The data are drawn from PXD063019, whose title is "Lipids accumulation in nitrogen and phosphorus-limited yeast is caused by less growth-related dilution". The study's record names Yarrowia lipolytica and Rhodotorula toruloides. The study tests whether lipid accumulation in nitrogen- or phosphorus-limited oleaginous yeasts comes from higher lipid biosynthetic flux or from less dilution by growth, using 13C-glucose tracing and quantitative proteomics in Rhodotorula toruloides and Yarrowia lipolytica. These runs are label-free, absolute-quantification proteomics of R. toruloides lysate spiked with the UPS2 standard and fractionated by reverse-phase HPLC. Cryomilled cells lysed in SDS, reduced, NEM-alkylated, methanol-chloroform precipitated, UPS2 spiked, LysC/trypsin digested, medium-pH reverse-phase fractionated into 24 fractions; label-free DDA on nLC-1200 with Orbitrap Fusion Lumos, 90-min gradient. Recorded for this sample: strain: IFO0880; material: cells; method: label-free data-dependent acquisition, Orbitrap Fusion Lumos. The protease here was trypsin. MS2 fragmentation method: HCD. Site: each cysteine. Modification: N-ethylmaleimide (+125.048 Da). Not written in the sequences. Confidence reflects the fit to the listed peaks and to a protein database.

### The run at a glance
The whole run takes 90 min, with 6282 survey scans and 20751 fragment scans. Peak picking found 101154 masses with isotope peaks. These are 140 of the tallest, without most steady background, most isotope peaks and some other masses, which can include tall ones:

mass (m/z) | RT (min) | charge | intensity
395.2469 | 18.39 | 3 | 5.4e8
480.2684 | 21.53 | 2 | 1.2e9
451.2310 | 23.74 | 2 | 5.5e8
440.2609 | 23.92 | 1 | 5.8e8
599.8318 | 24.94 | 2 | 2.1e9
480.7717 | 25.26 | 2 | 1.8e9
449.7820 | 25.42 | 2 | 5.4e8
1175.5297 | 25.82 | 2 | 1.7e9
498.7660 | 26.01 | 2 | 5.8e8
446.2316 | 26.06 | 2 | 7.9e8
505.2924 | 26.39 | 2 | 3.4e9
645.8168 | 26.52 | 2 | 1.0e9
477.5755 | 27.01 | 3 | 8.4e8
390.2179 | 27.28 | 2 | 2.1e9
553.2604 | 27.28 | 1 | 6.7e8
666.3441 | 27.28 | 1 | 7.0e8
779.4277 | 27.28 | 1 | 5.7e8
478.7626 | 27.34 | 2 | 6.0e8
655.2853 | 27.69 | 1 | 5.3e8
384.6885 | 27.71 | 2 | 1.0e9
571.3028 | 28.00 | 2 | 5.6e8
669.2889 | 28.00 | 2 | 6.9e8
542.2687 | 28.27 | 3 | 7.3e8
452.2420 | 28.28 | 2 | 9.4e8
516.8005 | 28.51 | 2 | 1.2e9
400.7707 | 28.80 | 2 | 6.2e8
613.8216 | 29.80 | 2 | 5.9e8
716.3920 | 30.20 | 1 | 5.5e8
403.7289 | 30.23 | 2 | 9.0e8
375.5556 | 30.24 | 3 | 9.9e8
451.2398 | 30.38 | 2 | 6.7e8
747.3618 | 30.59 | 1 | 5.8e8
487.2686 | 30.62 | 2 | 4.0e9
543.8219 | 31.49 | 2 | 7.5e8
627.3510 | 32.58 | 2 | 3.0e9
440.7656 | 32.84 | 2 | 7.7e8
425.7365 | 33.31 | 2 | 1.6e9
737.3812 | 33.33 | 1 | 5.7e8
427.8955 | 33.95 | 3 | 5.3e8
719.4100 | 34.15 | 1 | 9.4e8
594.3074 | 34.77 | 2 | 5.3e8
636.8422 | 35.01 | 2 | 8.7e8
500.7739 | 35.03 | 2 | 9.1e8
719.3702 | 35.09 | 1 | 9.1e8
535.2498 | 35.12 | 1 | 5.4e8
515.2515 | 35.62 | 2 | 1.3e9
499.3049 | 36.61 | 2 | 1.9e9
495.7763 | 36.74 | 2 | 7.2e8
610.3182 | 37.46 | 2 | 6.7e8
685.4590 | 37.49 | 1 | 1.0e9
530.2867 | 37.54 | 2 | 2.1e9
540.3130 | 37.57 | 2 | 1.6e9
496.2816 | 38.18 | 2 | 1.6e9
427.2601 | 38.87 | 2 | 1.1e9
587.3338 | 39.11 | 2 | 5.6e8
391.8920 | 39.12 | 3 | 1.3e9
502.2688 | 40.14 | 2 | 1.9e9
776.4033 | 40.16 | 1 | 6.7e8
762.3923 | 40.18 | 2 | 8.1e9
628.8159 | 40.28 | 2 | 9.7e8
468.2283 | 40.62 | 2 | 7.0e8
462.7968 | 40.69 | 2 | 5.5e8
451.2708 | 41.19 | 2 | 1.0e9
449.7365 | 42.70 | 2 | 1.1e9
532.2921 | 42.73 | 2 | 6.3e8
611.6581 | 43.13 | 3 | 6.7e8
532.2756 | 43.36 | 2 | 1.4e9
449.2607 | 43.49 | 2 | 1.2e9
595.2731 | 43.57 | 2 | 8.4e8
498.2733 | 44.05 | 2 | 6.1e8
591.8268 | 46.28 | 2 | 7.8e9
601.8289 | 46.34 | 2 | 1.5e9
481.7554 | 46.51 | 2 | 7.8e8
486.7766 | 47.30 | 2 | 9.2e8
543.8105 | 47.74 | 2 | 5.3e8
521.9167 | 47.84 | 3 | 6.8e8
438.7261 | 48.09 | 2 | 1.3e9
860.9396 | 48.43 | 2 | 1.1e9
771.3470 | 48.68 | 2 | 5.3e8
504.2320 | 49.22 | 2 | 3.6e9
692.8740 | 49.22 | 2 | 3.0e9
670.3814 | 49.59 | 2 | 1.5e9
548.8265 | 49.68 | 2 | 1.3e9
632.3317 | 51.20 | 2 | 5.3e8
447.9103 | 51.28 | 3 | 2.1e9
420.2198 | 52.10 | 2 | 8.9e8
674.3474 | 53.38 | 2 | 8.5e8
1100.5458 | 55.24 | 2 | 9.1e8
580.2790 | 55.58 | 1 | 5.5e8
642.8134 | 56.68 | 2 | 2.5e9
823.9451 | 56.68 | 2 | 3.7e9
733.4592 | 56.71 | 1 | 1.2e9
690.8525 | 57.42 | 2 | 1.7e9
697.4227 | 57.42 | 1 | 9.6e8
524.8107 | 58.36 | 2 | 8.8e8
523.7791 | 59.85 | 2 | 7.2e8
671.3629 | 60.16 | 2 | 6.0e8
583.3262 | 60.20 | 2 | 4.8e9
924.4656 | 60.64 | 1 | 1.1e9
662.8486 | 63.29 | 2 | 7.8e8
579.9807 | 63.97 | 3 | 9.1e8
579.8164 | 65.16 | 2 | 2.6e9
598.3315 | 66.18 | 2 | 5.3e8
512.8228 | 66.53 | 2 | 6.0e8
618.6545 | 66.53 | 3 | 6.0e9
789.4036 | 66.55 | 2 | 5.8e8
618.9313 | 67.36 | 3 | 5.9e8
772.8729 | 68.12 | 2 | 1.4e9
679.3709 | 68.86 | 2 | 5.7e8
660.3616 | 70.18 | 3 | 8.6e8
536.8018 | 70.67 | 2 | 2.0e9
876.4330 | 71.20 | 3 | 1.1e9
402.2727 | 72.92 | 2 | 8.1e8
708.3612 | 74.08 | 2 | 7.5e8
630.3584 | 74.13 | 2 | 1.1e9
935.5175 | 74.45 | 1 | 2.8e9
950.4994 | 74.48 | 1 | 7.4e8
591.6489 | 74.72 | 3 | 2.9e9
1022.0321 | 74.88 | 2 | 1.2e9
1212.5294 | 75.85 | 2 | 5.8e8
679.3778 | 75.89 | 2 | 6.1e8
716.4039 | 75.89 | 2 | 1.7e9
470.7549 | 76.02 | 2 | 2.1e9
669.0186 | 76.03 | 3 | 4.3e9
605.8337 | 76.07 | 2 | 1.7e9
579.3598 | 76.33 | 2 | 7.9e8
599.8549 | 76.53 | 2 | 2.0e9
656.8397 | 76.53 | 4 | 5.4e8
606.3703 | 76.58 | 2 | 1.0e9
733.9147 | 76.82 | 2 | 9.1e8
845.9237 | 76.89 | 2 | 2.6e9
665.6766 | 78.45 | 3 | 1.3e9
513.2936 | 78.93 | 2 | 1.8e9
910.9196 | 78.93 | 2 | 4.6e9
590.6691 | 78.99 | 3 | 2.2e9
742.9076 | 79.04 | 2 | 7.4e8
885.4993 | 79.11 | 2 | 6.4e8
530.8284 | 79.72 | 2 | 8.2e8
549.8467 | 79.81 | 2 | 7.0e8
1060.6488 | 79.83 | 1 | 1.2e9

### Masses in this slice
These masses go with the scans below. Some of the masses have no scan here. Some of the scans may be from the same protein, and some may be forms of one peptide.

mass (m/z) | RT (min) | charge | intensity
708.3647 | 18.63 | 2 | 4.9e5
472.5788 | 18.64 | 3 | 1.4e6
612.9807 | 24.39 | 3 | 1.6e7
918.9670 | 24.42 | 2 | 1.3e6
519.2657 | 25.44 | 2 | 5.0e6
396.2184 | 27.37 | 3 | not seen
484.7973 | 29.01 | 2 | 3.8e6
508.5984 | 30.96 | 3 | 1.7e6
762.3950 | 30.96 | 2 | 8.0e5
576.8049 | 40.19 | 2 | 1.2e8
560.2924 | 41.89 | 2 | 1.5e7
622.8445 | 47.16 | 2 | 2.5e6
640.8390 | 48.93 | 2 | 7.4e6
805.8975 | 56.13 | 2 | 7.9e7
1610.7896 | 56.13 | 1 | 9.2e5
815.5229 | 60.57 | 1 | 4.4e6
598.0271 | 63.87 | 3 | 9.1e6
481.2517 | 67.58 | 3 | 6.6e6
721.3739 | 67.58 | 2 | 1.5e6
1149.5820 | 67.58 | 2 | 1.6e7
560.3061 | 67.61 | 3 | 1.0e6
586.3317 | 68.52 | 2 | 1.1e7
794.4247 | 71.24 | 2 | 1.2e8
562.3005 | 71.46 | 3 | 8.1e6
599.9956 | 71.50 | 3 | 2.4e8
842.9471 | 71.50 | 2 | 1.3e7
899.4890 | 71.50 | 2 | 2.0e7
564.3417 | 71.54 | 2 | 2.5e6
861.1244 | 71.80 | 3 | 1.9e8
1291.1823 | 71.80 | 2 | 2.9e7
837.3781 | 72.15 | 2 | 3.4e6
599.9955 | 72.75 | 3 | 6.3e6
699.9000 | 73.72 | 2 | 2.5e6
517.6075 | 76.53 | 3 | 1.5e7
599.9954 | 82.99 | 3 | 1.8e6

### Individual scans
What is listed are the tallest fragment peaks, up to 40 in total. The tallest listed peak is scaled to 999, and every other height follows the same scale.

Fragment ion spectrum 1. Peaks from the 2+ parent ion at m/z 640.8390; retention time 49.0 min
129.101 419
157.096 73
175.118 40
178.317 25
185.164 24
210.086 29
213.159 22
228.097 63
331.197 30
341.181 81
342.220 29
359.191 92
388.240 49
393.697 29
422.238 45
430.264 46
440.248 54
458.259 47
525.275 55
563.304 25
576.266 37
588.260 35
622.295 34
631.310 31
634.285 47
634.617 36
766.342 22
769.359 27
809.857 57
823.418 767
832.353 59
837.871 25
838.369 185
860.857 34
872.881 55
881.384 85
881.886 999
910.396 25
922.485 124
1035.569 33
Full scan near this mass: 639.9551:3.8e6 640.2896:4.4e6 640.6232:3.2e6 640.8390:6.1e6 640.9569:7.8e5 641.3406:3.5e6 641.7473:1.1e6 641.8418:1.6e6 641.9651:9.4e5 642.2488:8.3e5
Labelled peaks: y7 at 823.42, y1-H2O at 129.10, y8 at 922.49, b4 at 359.19, b4-H2O at 341.18, b3-H2O at 228.10, b5-H2O at 440.25, b5 at 458.26, a5 at 430.26, internal PYSEV at 576.27, y9 at 1035.57, a4 at 331.20, y5 at 563.30
Ranked matches:
* GSTLVPYSEVTK - 90%

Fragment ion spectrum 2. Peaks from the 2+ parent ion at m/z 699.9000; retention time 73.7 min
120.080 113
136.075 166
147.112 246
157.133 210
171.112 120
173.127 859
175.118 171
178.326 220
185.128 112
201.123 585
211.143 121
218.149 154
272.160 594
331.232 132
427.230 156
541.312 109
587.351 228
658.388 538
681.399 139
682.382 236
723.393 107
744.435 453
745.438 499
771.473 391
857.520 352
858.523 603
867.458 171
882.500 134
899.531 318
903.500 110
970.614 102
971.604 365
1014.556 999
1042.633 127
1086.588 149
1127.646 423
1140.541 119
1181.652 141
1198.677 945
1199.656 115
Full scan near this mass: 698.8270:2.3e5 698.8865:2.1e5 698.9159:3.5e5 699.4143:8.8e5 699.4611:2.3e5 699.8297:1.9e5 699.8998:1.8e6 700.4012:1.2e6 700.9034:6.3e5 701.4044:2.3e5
Labelled peaks: y9 at 1014.56, y11 at 1198.68, a2 at 173.13, b3 at 272.16, b2 at 201.12, y6 at 658.39, y10 at 1127.65, y7 at 771.47, y8 at 899.53, y1 at 147.11, y5 at 587.35, internal AL-CO at 157.13, y2 at 218.15, b11 at 1181.65, y8-NH3 at 882.50, y3 at 331.23, internal VA at 171.11, internal AL at 185.13, b7-H2O at 723.39
Ranked matches:
* TVALDQLAQQLAK - 99%

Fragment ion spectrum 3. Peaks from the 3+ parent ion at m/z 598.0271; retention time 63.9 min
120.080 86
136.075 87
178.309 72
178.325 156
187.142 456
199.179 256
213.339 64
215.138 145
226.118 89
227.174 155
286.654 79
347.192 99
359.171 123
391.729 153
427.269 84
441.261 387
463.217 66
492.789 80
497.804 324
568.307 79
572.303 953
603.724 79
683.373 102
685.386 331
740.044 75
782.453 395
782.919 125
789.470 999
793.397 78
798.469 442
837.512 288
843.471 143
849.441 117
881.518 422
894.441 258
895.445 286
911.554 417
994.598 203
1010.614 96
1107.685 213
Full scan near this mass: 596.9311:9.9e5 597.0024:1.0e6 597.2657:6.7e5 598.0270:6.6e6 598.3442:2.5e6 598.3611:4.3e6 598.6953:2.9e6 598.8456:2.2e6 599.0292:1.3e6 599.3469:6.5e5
Labelled peaks: y14++ at 789.47, y5 at 572.30, a2 at 187.14, y7 at 798.47, b8 at 881.52, y8 at 911.55, b7 at 782.45, b8++ at 441.26, y6 at 685.39, b9++ at 497.80, internal IL-CO at 199.18, b10 at 1107.69, b9 at 994.60, internal IL at 227.17, b7++ at 391.73, b2 at 215.14, y3 at 347.19, y9 at 1010.61, internal PQ at 226.12, y5++ at 286.65
Ranked matches:
* TISRPQVVILIPQAEK - 99%

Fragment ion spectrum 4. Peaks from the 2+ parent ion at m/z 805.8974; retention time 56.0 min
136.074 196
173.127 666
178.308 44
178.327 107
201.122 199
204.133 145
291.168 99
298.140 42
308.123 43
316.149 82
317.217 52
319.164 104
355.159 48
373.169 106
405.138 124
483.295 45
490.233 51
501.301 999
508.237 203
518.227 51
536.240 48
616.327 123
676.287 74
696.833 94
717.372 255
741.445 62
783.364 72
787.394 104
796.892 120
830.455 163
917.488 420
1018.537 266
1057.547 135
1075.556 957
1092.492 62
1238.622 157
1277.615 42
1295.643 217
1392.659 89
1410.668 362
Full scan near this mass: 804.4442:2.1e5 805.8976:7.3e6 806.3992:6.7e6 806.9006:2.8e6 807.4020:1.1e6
Labelled peaks: y5 at 501.30, y11 at 1075.56, a2 at 173.13, y9 at 917.49, y14 at 1410.67, y10 at 1018.54, y7 at 717.37, y13 at 1295.64, b2 at 201.12, imm. Y at 136.07, y8 at 830.46, y12 at 1238.62, y2 at 204.13, y11-H2O at 1057.55, y6 at 616.33, precursor-H2O++ at 796.89, b4 at 373.17, y14-H2O++ at 696.83, y14-H2O at 1392.66, b3 at 316.15, b7-H2O at 676.29, y3 at 317.22, b5-H2O at 518.23, b4-H2O at 355.16, y5-H2O at 483.30, b3-H2O at 298.14
Ranked matches:
* SIDGYGTSLTDPSLGK - 99%

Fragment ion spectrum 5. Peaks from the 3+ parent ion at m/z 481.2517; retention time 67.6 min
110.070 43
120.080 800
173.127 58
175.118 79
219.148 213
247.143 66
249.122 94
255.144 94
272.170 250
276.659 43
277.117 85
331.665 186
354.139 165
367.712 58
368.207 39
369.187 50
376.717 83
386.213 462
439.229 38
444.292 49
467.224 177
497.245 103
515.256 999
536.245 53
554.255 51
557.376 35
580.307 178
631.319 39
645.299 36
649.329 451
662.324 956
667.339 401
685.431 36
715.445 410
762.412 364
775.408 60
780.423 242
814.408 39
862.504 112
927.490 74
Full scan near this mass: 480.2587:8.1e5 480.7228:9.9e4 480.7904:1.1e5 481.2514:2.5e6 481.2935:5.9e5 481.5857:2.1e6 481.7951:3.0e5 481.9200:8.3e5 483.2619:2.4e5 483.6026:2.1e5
Labelled peaks: y4 at 515.26, y5 at 662.32, imm. F at 120.08, y3 at 386.21, b6-H2O at 649.33, b6 at 667.34, b7-H2O at 762.41, y2 at 272.17, b7 at 780.42, y5++ at 331.67, b5 at 580.31, b4 at 467.22, b3 at 354.14, y4-H2O at 497.25, internal FE-CO at 249.12, y2-NH3 at 255.14, internal FE at 277.12, y1 at 175.12, b8 at 927.49, y6 at 775.41, y3-NH3 at 369.19, imm. H at 110.07, a4 at 439.23, y5-NH3 at 645.30
Ranked matches:
* TDHLLSLFENPR - 99%

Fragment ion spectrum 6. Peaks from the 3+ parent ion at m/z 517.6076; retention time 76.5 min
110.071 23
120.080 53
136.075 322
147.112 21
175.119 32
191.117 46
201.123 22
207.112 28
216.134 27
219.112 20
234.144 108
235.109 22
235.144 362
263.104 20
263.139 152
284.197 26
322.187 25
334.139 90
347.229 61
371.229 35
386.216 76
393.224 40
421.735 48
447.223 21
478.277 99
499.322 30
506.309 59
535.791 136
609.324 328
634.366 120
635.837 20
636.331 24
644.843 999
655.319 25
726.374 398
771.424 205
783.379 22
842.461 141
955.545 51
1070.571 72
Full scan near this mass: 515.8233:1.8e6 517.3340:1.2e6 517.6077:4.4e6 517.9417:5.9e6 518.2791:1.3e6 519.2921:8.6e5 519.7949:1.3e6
Labelled peaks: y11++ at 644.84, y12++ at 726.37, a2 at 235.14, y10++ at 609.32, imm. Y at 136.08, y6 at 771.42, b2 at 263.14, y7 at 842.46, y9++ at 535.79, y5 at 634.37, y8++ at 478.28, internal AFD at 334.14, y6++ at 386.22, y9 at 1070.57, y4 at 506.31, imm. F at 120.08, y8 at 955.55, y7++ at 421.74, internal AF-CO at 191.12, y3 at 393.22, y1 at 175.12, internal YA-CO at 207.11, y2 at 322.19, y11-NH3++ at 636.33, imm. H at 110.07, internal YA at 235.11, internal AFDL at 447.22, y11-H2O++ at 635.84, internal AF at 219.11, internal FD at 263.10
Ranked matches:
* VYAFDLAHQLAFR - 99%

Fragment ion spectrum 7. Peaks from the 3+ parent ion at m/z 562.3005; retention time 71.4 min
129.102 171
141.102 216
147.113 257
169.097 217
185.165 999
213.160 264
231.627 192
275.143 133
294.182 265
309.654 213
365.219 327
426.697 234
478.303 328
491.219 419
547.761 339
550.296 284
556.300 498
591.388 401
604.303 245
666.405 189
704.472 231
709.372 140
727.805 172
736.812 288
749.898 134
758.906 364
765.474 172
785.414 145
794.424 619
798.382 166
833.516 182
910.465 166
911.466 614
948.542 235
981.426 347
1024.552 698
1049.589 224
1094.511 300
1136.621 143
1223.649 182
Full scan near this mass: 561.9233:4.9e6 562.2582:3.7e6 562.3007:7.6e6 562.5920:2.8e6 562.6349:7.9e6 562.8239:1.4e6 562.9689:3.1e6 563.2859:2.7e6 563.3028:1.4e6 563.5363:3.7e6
Labelled peaks: y15++ at 794.42, precursor-H2O+++ at 556.30, b10++ at 491.22, y5 at 591.39, y14++ at 758.91, b10 at 981.43, b11++ at 547.76, y4 at 478.30, y3 at 365.22, b11 at 1094.51, y2 at 294.18, y1 at 147.11, b12++ at 604.30, y8 at 948.54, b9++ at 426.70, y6 at 704.47, y9 at 1049.59, b2 at 169.10, a2 at 141.10, b7-H2O++ at 309.65, b5++ at 231.63, y7 at 833.52, y11 at 1223.65, y1-H2O at 129.10, y15-H2O++ at 785.41, y10 at 1136.62, y13++ at 709.37, y14-H2O++ at 749.90, b6++ at 275.14
Ranked matches:
* PAVGHSSTDELLIAFK - 99%

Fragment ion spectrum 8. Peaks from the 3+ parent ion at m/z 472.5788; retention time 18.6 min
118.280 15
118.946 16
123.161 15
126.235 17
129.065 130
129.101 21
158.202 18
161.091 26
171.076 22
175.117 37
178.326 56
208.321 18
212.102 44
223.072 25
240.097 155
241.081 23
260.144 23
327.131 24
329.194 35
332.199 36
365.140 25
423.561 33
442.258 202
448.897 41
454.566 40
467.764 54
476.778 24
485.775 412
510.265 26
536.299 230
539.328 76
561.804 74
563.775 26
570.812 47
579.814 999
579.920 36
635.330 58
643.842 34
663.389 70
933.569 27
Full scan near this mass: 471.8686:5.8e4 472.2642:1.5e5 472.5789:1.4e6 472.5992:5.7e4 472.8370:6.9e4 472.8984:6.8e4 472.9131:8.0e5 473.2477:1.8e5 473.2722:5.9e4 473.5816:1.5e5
Labelled peaks: y11++ at 579.81, y9++ at 485.78, y10++ at 536.30, y8++ at 442.26, b2-H2O at 240.10, y5 at 539.33, y12-NH3++ at 635.33, y11-H2O++ at 570.81, y1 at 175.12, y3 at 329.19, y12++ at 643.84, b3-H2O at 327.13, b2-NH3 at 241.08
Ranked matches:
* EQSTSTSRPLPGR - 99%

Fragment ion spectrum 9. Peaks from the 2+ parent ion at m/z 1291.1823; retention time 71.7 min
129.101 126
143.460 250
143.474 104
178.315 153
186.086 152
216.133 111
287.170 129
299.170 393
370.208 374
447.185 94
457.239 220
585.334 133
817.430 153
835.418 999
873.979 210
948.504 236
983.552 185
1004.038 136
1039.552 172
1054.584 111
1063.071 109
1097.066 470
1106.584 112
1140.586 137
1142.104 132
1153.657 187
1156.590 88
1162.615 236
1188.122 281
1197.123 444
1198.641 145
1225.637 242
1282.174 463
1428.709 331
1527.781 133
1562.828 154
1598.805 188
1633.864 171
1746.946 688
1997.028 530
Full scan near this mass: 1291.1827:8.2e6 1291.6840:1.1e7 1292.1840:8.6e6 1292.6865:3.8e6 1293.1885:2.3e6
Labelled peaks: y8 at 835.42, b18 at 1746.95, y20 at 1997.03, b22++ at 1097.07, precursor-H2O++ at 1282.17, b24++ at 1197.12, b3 at 299.17, b4 at 370.21, y14 at 1428.71, b24-H2O++ at 1188.12, b25++ at 1225.64, y9 at 948.50, b5 at 457.24, b18++ at 873.98, y16 at 1598.81, b12 at 1153.66, b10 at 983.55, b21++ at 1039.55, b17 at 1633.86, b16 at 1562.83, b17++ at 817.43, b2 at 186.09, y24++ at 1198.64, b23++ at 1140.59, b20++ at 1004.04, b6 at 585.33, y15 at 1527.78, y23++ at 1142.10, internal ASK at 287.17, y22++ at 1106.58, internal SK at 216.13, b11 at 1054.58, y21++ at 1063.07, internal PYAD at 447.19, y11 at 1156.59
Ranked matches:
* NALASKPTTVAVGNTHALPYADSLGL - 99%

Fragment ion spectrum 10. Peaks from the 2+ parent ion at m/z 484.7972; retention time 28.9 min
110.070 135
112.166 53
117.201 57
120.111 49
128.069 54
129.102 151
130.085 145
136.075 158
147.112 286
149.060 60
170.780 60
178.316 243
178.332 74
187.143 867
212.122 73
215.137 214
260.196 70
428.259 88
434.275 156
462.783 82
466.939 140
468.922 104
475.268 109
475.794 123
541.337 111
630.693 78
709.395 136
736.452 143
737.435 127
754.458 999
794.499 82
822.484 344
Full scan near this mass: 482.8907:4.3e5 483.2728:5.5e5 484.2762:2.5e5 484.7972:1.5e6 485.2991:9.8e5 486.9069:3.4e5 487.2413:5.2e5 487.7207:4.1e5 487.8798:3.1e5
Labelled peaks: y7 at 754.46, a2 at 187.14, b8 at 822.48, y1 at 147.11, b2 at 215.14, y8++ at 434.28, y1-H2O at 129.10, y1-NH3 at 130.09, y7-H2O at 736.45, b7 at 709.40, y7-NH3 at 737.44, precursor-H2O++ at 475.79, y5 at 541.34, b4 at 428.26, y2 at 260.20
Ranked matches:
* TLGRPPSLK - 99%

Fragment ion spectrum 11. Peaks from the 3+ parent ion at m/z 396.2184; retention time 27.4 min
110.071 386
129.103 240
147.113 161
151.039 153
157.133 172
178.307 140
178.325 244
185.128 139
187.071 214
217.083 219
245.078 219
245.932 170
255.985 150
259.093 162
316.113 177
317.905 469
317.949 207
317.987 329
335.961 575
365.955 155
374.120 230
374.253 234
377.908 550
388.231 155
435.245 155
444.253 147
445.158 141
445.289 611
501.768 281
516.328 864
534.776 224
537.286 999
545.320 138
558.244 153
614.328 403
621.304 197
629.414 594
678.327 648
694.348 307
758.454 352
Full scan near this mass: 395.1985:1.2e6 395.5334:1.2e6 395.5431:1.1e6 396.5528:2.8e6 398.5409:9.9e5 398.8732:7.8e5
Labelled peaks: y10++ at 537.29, y5 at 516.33, y4 at 445.29, y6 at 629.41, y7 at 758.45, y9++ at 501.77, y1-H2O at 129.10, y3 at 374.25, internal DEE at 374.12, internal DE-CO at 217.08, internal DE at 245.08, internal AD at 187.07, internal ADE at 316.11, a2 at 157.13, internal EE at 259.09, y1 at 147.11, y8-H2O++ at 435.25, b5 at 558.24, y8++ at 444.25, internal ADEE at 445.16, b2 at 185.13
Ranked matches:
* IADEELAAARK - 99%

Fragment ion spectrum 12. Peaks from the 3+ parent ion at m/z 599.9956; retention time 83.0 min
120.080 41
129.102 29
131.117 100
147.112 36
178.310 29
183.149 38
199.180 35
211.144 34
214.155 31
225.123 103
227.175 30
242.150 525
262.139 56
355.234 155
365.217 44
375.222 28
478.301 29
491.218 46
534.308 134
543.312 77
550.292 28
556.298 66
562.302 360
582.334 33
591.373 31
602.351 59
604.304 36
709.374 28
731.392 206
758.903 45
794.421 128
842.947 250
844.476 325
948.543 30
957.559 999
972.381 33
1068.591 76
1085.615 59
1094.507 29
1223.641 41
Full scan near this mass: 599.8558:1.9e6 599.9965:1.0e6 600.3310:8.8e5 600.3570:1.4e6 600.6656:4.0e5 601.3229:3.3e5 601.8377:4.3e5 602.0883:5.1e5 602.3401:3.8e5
Relative to scan 7, this peptide measures about 113.09 Da heavier. Shared peaks include scan 7's y1, y3, y4, y8, y11, y13++, y14++ and y15++. Moved by the same mass, divided by the ion's charge: scan 7's b10 to 1094.51 (b11 here), b11++ to 604.30 (b12++ here).
Labelled peaks: y16+++ at 562.30, y16++ at 842.95, b8-H2O at 731.39, y15++ at 794.42, y14++ at 758.90, y3 at 365.22, imm. F at 120.08, y11 at 1223.64, a2 at 183.15, b12++ at 604.30, y1 at 147.11, b2 at 211.14, y8 at 948.54, y4 at 478.30, b11 at 1094.51, y1-H2O at 129.10, y13++ at 709.37
Ranked matches:
* IPAVGHSSTDELLIAFK - 99%
Probable second peptide in the scan: IQLIENLLDK, charge 2, m/z 599.85; its peaks: b2 at 242.15, y2 at 262.14, b3 at 355.23, y3 at 375.22, y5 at 602.35, y7 at 844.48, y8 at 957.56, y9 at 1085.62

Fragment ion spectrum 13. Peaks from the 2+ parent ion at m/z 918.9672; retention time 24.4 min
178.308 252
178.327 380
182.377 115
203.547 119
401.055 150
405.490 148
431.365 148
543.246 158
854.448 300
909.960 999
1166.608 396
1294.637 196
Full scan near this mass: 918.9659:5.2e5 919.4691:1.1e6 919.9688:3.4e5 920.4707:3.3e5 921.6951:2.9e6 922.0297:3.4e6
Labelled peaks: precursor-H2O++ at 909.96, y11 at 1166.61, y15++ at 854.45, b11 at 1294.64, b4 at 543.25
Ranked matches:
* ERQEQPQAQAQPLSAR - 90%

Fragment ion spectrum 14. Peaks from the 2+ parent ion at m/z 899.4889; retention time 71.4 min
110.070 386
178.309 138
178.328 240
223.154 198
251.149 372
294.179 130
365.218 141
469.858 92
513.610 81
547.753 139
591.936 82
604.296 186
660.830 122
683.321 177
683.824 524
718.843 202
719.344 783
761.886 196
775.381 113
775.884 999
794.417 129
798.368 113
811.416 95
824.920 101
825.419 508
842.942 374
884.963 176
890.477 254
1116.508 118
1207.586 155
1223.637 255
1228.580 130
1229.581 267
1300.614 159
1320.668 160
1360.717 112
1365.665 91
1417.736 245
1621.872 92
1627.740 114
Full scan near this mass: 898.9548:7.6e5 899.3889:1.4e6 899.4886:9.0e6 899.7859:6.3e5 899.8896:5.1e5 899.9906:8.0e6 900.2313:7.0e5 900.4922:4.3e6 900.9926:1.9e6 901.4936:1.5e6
Same neutral mass as scan 12, in a different charge state, but 12 min earlier. The peaks in common include scan 12's b12++, y3, y11, y15++ and y16++.
Labelled peaks: imm. H at 110.07, y16++ at 842.94, y11 at 1223.64, precursor-H2O++ at 890.48, b12++ at 604.30, b13 at 1320.67, b12 at 1207.59, y3 at 365.22, b11++ at 547.75, y2 at 294.18, y15++ at 794.42
Ranked matches:
* IPAVGHSSTDELLIAFK - 99%

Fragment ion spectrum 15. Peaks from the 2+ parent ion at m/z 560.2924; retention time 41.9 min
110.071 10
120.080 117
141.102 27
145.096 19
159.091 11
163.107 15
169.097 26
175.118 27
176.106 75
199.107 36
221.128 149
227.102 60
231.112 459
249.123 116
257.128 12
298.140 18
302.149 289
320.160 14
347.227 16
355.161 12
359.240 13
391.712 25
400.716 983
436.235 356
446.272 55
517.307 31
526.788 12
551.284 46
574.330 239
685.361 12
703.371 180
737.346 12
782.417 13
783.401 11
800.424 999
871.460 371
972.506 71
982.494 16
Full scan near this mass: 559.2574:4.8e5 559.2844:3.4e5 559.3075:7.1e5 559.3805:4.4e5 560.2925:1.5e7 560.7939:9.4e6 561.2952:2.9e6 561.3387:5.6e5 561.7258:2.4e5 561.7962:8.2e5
Labelled peaks: y8 at 800.42, y8++ at 400.72, b2-H2O at 231.11, y9 at 871.46, y9++ at 436.24, b3-H2O at 302.15, y6 at 574.33, y7 at 703.37, a2 at 221.13, imm. F at 120.08, b2 at 249.12, y10 at 972.51, internal PE at 227.10, y4 at 446.27, precursor-H2O++ at 551.28, internal PE-CO at 199.11, y5 at 517.31, y1 at 175.12, internal AP-CO at 141.10, internal AP at 169.10, y8-H2O++ at 391.71, internal APE at 298.14, b3 at 320.16, y8-H2O at 782.42, y3 at 359.24, internal APEG at 355.16, y7-H2O at 685.36, y8-NH3 at 783.40
Ranked matches:
* FTAPEGASALR - 99%

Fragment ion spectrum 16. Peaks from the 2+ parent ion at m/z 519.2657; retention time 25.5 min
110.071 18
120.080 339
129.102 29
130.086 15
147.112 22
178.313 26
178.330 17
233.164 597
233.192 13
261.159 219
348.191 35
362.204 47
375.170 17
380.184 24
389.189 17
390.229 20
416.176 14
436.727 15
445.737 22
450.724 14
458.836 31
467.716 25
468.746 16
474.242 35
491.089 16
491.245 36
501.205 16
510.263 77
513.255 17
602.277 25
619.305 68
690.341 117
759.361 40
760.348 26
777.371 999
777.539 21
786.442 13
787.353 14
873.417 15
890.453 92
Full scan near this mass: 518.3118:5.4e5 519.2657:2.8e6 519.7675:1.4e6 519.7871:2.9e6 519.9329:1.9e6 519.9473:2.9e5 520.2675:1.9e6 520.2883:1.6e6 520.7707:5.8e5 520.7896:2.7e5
Labelled peaks: no ion series assigned
Ranked matches: no confident match

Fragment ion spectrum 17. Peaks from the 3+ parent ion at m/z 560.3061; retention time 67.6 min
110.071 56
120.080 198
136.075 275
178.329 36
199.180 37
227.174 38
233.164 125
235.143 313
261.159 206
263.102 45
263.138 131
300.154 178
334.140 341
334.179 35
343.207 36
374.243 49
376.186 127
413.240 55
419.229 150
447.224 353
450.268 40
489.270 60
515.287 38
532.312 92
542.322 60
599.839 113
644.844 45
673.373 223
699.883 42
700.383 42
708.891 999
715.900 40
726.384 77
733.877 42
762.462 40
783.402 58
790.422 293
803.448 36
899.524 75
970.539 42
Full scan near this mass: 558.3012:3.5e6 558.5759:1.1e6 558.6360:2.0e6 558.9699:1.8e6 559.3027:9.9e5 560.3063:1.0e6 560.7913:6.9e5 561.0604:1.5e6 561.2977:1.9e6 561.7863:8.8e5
Relative to scan 6, the neutral mass is about 128.10 Da heavier. Recurring here: that scan's b2. Moved by the same mass, divided by the ion's charge: that scan's y5 to 762.46 (y6 here), y6 to 899.52 (y7 here), y6++ to 450.27 (y7++ here), y8++ to 542.32 (y9++ here), y9++ to 599.84 (y10++ here).
Labelled peaks: y12++ at 708.89, internal AFDL at 447.22, internal AFD at 334.14, a2 at 235.14, y13++ at 790.42, imm. Y at 136.08, y11++ at 673.37, y4++ at 261.16, imm. F at 120.08, internal DLA at 300.15, b2 at 263.14, internal FDL at 376.19, y10++ at 599.84, y7 at 899.52, y9++ at 542.32, imm. H at 110.07, internal FD at 263.10, y12-H2O++ at 699.88, y12-NH3++ at 700.38, y7++ at 450.27, y6 at 762.46, b3 at 334.18
Ranked matches:
* VYAFDLAHQLAFRK - 99%

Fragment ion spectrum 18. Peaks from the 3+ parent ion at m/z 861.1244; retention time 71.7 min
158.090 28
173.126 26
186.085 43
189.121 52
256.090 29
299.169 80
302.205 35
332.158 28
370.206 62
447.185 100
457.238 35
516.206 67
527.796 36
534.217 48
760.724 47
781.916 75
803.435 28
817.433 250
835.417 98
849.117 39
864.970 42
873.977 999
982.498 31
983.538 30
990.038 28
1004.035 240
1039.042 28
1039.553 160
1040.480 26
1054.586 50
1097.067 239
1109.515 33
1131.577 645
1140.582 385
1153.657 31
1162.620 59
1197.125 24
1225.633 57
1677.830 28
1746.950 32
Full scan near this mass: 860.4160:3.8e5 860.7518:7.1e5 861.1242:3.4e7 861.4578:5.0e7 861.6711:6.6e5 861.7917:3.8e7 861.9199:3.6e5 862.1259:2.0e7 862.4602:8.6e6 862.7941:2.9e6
Same neutral mass as scan 9, at another charge and at about the same time. The peaks in common include that scan's b18++, b20++, b21++, b22++, b23++, b24++, b25++ and y8.
Labelled peaks: b18++ at 873.98, b23-H2O++ at 1131.58, b23++ at 1140.58, b17++ at 817.43, b20++ at 1004.04, b22++ at 1097.07, b21++ at 1039.55, internal PYAD at 447.19, y8 at 835.42, b3 at 299.17, b16++ at 781.92, b4 at 370.21, b25++ at 1225.63, y2 at 189.12, b11 at 1054.59, internal PYADS at 534.22, b2 at 186.09, b18-H2O++ at 864.97, b11++ at 527.80, b5 at 457.24, y3 at 302.21, b18 at 1746.95, b12 at 1153.66, a2 at 158.09, internal PYA at 332.16, b24++ at 1197.13
Ranked matches:
* NALASKPTTVAVGNTHALPYADSLGL - 99%

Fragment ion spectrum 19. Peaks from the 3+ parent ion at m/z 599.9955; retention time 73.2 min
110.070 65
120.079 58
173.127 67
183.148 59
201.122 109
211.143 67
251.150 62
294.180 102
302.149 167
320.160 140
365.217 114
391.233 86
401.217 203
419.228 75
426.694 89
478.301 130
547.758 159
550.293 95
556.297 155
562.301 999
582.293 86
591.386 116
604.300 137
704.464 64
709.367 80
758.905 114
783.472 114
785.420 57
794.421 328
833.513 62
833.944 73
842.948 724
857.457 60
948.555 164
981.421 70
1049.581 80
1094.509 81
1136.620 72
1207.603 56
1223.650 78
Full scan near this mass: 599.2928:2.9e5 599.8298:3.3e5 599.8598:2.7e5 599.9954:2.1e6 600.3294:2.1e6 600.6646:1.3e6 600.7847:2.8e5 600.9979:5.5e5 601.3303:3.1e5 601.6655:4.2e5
Same precursor as scan 12, but 10 min earlier. Shared peaks include that scan's y3, y4, y11, y13++, y14++, y15++, y16++ and y16+++.
Labelled peaks: y16+++ at 562.30, y16++ at 842.95, y15++ at 794.42, b11++ at 547.76, b12++ at 604.30, y4 at 478.30, y5 at 591.39, y14++ at 758.91, y3 at 365.22, y2 at 294.18, b11 at 1094.51, y13++ at 709.37, y9 at 1049.58, y11 at 1223.65, y16-H2O++ at 833.94, y10 at 1136.62, b2 at 211.14, imm. H at 110.07, y6 at 704.46, y7 at 833.51, a2 at 183.15, imm. F at 120.08, y15-H2O++ at 785.42, b12 at 1207.60
Ranked matches:
* IPAVGHSSTDELLIAFK - 99%

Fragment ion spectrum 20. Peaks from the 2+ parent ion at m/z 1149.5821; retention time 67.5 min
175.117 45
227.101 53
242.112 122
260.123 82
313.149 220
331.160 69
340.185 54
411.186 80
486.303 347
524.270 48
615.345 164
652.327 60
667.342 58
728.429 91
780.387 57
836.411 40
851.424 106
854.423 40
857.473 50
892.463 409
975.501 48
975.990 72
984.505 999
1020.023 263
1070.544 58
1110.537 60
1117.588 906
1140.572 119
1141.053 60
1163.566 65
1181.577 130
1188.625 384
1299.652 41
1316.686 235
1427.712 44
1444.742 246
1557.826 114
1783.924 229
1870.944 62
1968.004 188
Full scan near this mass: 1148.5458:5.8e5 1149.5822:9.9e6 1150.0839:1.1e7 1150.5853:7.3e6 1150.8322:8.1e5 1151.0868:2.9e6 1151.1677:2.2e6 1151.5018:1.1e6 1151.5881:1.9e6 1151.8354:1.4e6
Labelled peaks: y17++ at 984.51, y9 at 1117.59, y15++ at 892.46, y10 at 1188.63, y4 at 486.30, y18++ at 1020.02, y12 at 1444.74, y11 at 1316.69, y15 at 1783.92, b4-H2O at 313.15, y17 at 1968.00, y5 at 615.35, b12 at 1181.58, b3-H2O at 242.11, precursor-H2O++ at 1140.57, y13 at 1557.83, y6 at 728.43, b3 at 260.12, internal PSPE at 411.19, y17-NH3++ at 975.99, b4 at 331.16, b12-H2O at 1163.57, y16 at 1870.94, internal PSPELQ at 652.33, b11 at 1110.54, y19++ at 1070.54, internal PELQQA at 667.34, internal PEL at 340.19, internal PE at 227.10, y7 at 857.47, internal PSPEL at 524.27, y17-H2O++ at 975.50, y1 at 175.12, y12-NH3 at 1427.71, y11-NH3 at 1299.65, b9 at 854.42, b9-H2O at 836.41
Ranked matches:
* SATAPSPELQQAPYEIEPLTR - 99%

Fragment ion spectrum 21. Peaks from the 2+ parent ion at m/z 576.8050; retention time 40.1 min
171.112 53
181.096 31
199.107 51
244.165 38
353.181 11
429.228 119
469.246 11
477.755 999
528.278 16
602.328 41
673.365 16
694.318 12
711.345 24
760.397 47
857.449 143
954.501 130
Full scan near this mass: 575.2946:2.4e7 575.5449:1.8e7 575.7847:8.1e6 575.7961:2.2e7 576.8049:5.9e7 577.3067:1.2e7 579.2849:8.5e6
Labelled peaks: y9++ at 477.76, y8 at 857.45, y9 at 954.50, y8++ at 429.23, a2 at 171.11, b2 at 199.11, y7 at 760.40, y5 at 602.33, y2 at 244.17, b2-H2O at 181.10, y6 at 673.37, y10++ at 528.28, y9-NH3++ at 469.25, internal PPSA at 353.18
Ranked matches:
* PTPPSAPFNPK - 99%

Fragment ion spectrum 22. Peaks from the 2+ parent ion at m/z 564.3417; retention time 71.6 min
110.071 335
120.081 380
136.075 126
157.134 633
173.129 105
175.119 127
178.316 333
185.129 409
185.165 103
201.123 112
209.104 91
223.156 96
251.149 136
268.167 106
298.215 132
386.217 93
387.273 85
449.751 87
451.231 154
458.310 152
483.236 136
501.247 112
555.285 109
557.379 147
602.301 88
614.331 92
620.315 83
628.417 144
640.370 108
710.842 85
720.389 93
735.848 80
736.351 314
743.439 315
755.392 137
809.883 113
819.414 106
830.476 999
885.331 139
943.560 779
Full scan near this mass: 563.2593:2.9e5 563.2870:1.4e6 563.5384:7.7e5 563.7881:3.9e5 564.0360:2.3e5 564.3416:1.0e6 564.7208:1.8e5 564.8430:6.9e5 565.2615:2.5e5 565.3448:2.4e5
Labelled peaks: y8 at 830.48, y9 at 943.56, a2 at 157.13, b2 at 185.13, y7 at 743.44, y4 at 458.31, y5 at 557.38, y6 at 628.42, b3 at 298.22, y1 at 175.12, internal LS at 201.12, internal LS-CO at 173.13, y3 at 387.27
Ranked matches:
* AILSDAVALVR - 99%

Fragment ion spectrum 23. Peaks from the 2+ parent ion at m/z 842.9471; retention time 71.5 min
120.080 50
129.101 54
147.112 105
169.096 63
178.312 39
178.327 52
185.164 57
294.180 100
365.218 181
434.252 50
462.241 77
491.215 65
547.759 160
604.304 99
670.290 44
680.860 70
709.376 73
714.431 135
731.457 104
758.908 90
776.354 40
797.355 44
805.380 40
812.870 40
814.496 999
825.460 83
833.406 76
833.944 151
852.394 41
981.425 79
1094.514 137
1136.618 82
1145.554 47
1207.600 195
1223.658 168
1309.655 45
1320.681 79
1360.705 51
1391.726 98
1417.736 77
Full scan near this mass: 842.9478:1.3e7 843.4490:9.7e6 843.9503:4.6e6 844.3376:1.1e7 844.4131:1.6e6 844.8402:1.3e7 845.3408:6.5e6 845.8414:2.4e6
The same neutral mass as scan 7, at another charge and at about the same time. Recurring here: scan 7's b12++, y1, y2, y3, y10, y11, y13++ and y14++.
Labelled peaks: b12 at 1207.60, y3 at 365.22, y11 at 1223.66, b11++ at 547.76, precursor-H2O++ at 833.94, b11 at 1094.51, y1 at 147.11, y2 at 294.18, b12++ at 604.30, b14 at 1391.73, y14++ at 758.91, y10 at 1136.62, b10 at 981.43, b13 at 1320.68, y13 at 1417.74, b5 at 462.24, y13++ at 709.38, y12++ at 680.86, b10++ at 491.22, b2 at 169.10, y1-H2O at 129.10, y12 at 1360.71, a5 at 434.25, imm. F at 120.08, b9 at 852.39
Ranked matches:
* PAVGHSSTDELLIAFK - 99%

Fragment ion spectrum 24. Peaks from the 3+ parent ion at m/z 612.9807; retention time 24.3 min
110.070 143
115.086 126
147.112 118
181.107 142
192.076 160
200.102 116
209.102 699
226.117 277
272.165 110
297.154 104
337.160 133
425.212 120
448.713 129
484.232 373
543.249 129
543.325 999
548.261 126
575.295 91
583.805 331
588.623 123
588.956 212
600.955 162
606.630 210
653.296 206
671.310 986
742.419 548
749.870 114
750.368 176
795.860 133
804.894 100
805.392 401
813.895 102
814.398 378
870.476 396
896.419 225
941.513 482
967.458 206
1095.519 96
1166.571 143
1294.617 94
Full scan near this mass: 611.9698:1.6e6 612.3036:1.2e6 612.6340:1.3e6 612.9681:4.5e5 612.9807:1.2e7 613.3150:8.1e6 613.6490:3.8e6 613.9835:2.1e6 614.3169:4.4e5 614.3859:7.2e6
Labelled peaks: y5 at 543.33, b5 at 671.31, y7 at 742.42, y9 at 941.51, y8 at 870.48, b8++ at 484.23, internal QP at 226.12, b7 at 896.42, b8 at 967.46, b5-H2O at 653.30, b7++ at 448.71, b4 at 543.25, b9++ at 548.26, internal QPQA at 425.21, internal QA at 200.10, y5++ at 272.17, internal PQA at 297.15, b9 at 1095.52, b11 at 1294.62
Ranked matches:
* ERQEQPQAQAQPLSAR - 90%

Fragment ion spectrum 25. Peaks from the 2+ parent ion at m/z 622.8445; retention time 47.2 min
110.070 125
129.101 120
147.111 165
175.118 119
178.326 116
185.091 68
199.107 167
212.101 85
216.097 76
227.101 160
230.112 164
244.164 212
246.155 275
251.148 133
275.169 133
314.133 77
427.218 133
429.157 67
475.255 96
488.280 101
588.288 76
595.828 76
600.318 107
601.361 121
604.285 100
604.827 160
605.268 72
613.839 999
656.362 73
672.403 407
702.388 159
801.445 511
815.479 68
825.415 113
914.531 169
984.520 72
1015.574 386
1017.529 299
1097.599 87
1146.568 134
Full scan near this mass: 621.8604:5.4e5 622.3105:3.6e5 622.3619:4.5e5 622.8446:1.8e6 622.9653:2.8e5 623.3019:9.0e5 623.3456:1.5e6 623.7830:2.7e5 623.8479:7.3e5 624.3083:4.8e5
Labelled peaks: precursor-H2O++ at 613.84, y8 at 801.45, y7 at 672.40, y10 at 1015.57, y9 at 914.53, y1 at 147.11, b2 at 230.11, b4-NH3 at 427.22, y3 at 275.17, y6 at 601.36, y1-H2O at 129.10, y5 at 488.28, b2-H2O at 212.10, b3-NH3 at 314.13
Ranked matches:
* QTTLEAINVGAK - 99%

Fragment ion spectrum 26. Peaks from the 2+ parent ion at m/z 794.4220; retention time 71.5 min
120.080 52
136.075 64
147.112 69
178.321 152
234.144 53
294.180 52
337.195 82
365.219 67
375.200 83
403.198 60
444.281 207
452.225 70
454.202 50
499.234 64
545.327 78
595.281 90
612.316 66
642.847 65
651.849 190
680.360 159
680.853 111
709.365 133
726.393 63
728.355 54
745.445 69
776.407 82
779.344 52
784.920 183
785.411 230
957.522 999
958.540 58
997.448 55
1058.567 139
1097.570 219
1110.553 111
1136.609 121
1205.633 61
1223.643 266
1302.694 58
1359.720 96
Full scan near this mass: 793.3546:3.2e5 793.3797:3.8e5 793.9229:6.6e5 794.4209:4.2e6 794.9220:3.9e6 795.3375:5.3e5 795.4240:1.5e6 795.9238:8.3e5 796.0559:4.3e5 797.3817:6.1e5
Against scan 23, this peptide measures about 97.05 Da lighter. Shared peaks include scan 23's y1, y2, y3, y10, y12++ and y13++. Shifted by that mass, divided by the ion's charge: scan 23's b11 to 997.45 (b10 here), b11++ to 499.23 (b10++ here), b12 to 1110.55 (b11 here), b13 to 1223.64 (b12 here).
Labelled peaks: b12 at 1223.64, precursor-H2O++ at 785.41, y13++ at 709.37, y10 at 1136.61, b11 at 1110.55, y12++ at 680.85, b5 at 452.23, y1 at 147.11, y3 at 365.22, b12++ at 612.32, b10++ at 499.23, b12-H2O at 1205.63, b10 at 997.45, y2 at 294.18, imm. F at 120.08
Ranked matches:
* AVGHSSTDELLIAFK - 98%
Probable second peptide in the scan: LNGPFTPDLSTPLSK, charge 2, m/z 793.92; its peaks: y2 at 234.14, y4 at 444.28, y5 at 545.33, y7 at 745.45, y9 at 957.52, y10 at 1058.57, y12 at 1302.69, y13 at 1359.72

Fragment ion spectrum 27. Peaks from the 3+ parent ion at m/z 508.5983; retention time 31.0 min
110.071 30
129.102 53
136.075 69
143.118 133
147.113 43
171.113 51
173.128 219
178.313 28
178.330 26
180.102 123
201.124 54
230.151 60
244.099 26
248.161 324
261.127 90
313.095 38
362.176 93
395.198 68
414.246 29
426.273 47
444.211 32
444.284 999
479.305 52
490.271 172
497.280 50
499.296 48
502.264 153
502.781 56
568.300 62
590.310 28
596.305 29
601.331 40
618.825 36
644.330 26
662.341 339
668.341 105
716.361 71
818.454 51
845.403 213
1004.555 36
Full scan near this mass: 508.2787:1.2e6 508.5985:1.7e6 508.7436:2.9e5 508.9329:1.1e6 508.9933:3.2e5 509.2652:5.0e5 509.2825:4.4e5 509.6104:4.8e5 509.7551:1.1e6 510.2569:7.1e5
Labelled peaks: y12++ at 662.34, a2 at 173.13, y10++ at 568.30, y9++ at 502.78, b2 at 201.12, y1-H2O at 129.10, y7 at 818.45, y1 at 147.11, y9 at 1004.56, y11++ at 618.83
Ranked matches:
* SLSTMSVNSQSVRK - 90%

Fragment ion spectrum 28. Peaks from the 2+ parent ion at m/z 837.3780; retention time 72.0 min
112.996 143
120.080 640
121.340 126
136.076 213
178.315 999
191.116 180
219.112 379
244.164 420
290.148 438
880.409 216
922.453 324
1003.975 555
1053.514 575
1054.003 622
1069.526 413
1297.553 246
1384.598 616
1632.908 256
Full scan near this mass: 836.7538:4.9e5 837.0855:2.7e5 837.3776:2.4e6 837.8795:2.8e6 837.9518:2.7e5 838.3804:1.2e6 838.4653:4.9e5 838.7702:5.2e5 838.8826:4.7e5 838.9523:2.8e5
Labelled peaks: imm. F at 120.08, y11 at 1384.60, b3 at 290.15, y2 at 244.16, y9 at 1069.53, internal AF at 219.11, y8 at 922.45, y10 at 1297.55, imm. Y at 136.08, internal AF-CO at 191.12
Ranked matches:
* AAFSCFVYSEAEPK - 90%

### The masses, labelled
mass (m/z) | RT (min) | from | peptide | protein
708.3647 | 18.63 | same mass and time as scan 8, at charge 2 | EQSTSTSRPLPGR | BY PROTMAP: gi|342320560|gb|EGU12500.1| Proteophosphoglycan ppg4 [Rhodotorula glutinis ATCC 204091] (A0A0K3CGV6)
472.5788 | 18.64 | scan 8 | EQSTSTSRPLPGR | BY PROTMAP: gi|342320560|gb|EGU12500.1| Proteophosphoglycan ppg4 [Rhodotorula glutinis ATCC 204091] (A0A0K3CGV6)
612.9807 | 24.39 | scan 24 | ERQEQPQAQAQPLSAR | Cytochrome b-c1 complex subunit 2, mitochondrial (A0A0K3CP13)
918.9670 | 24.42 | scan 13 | ERQEQPQAQAQPLSAR | Cytochrome b-c1 complex subunit 2, mitochondrial (A0A0K3CP13)
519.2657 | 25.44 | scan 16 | no label | -
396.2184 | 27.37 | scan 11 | IADEELAAARK | Pre-mRNA-splicing factor CEF1 (A0A0K3CFY4)
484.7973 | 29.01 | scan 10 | TLGRPPSLK | ATP-dependent DNA helicase II subunit 1 (A0A0K3C5L7)
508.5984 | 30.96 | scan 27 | SLSTMSVNSQSVRK | 5'-deoxynucleotidase (A0A0K3CJM1)
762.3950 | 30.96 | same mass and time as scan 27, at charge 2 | SLSTMSVNSQSVRK | 5'-deoxynucleotidase (A0A0K3CJM1)
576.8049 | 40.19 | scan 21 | PTPPSAPFNPK | mRNA transport regulator 3 (A0A0K3CCZ3)
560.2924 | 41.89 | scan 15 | FTAPEGASALR | mRNA transport regulator 3 (A0A0K3CCZ3)
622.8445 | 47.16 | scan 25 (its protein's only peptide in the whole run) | QTTLEAINVGAK | Autophagy-related protein 2 (A0A0K3CC23) (rests on one peptide)
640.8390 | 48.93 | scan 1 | GSTLVPYSEVTK | 5'-deoxynucleotidase (A0A0K3CJM1)
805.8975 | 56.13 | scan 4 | SIDGYGTSLTDPSLGK | linoleate 8R-lipoxygenase (A0A0K3CJB8)
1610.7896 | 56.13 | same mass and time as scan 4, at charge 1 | SIDGYGTSLTDPSLGK | linoleate 8R-lipoxygenase (A0A0K3CJB8)
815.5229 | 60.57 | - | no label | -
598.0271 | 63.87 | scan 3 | TISRPQVVILIPQAEK | ATP-dependent DNA helicase II subunit 1 (A0A0K3C5L7)
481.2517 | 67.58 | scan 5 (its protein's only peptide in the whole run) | TDHLLSLFENPR | FGENESH: predicted gene_9.247 protein (A0A0K3CKQ9) (rests on one peptide)
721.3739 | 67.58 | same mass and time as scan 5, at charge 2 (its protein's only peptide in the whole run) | TDHLLSLFENPR | FGENESH: predicted gene_9.247 protein (A0A0K3CKQ9) (rests on one peptide)
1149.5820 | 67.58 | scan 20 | SATAPSPELQQAPYEIEPLTR | 5'-deoxynucleotidase (A0A0K3CJM1)
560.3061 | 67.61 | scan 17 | VYAFDLAHQLAFRK | Cytochrome b-c1 complex subunit 2, mitochondrial (A0A0K3CP13)
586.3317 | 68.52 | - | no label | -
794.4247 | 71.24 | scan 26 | AVGHSSTDELLIAFK | Cytochrome b-c1 complex subunit 2, mitochondrial (A0A0K3CP13)
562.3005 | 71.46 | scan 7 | PAVGHSSTDELLIAFK | Cytochrome b-c1 complex subunit 2, mitochondrial (A0A0K3CP13)
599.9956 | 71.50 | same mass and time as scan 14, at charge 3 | IPAVGHSSTDELLIAFK | Cytochrome b-c1 complex subunit 2, mitochondrial (A0A0K3CP13)
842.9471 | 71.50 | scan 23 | PAVGHSSTDELLIAFK | Cytochrome b-c1 complex subunit 2, mitochondrial (A0A0K3CP13)
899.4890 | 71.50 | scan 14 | IPAVGHSSTDELLIAFK | Cytochrome b-c1 complex subunit 2, mitochondrial (A0A0K3CP13)
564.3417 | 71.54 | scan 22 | AILSDAVALVR | linoleate 8R-lipoxygenase (A0A0K3CJB8)
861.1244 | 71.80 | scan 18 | NALASKPTTVAVGNTHALPYADSLGL | a variant or close relative of Cytochrome b-c1 complex subunit 2, mitochondrial (A0A0K3CP13)
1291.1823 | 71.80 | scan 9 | NALASKPTTVAVGNTHALPYADSLGL | a variant or close relative of Cytochrome b-c1 complex subunit 2, mitochondrial (A0A0K3CP13)
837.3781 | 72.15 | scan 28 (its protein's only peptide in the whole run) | AAFSCFVYSEAEPK | Mitochondrial intermembrane space import and assembly protein 40 (A0A2T0ACH2) (rests on one peptide)
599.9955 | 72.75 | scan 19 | IPAVGHSSTDELLIAFK | Cytochrome b-c1 complex subunit 2, mitochondrial (A0A0K3CP13)
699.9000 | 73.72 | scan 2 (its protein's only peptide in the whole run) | TVALDQLAQQLAK | BY PROTMAP: gi|647397946|emb|CDR41404.1| RHTO0S06e01530g1_1 [Rhodosporidium toruloides] (A0A0K3C846) (rests on one peptide)
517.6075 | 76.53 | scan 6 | VYAFDLAHQLAFR | Cytochrome b-c1 complex subunit 2, mitochondrial (A0A0K3CP13)
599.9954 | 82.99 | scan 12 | IPAVGHSSTDELLIAFK | Cytochrome b-c1 complex subunit 2, mitochondrial (A0A0K3CP13)

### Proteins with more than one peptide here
- Scans 1, 20 and 27: 3 peptides of 5'-deoxynucleotidase (FGENESH: predicted gene_9.340, A0A0K3CJM1). These scans cover residues 566-586, 1317-1330 and 1568-1579 of its 1681 residues.
- Scans 3 and 10: 2 peptides of ATP-dependent DNA helicase II subunit 1 (FGENESH: predicted gene_2.14, A0A0K3C5L7). These scans cover residues 384-392 and 451-466 of its 706 residues.
- Scans 4 and 22: 2 peptides of linoleate 8R-lipoxygenase (FGENESH: predicted gene_11.116, A0A0K3CJB8). These scans cover residues 160-175 and 583-593 of its 1107 residues.
- Scans 6, 7, 9, 12, 13, 14, 17, 18, 19, 23, 24 and 26: 7 peptides of Cytochrome b-c1 complex subunit 2, mitochondrial (FGENESH: predicted gene_17.68, A0A0K3CP13) or of its close relatives.
- Scans 15 and 21: 2 peptides of mRNA transport regulator 3 (FGENESH: predicted gene_2.71, A0A0K3CCZ3). These scans cover residues 9-19 and 79-89 of its 270 residues.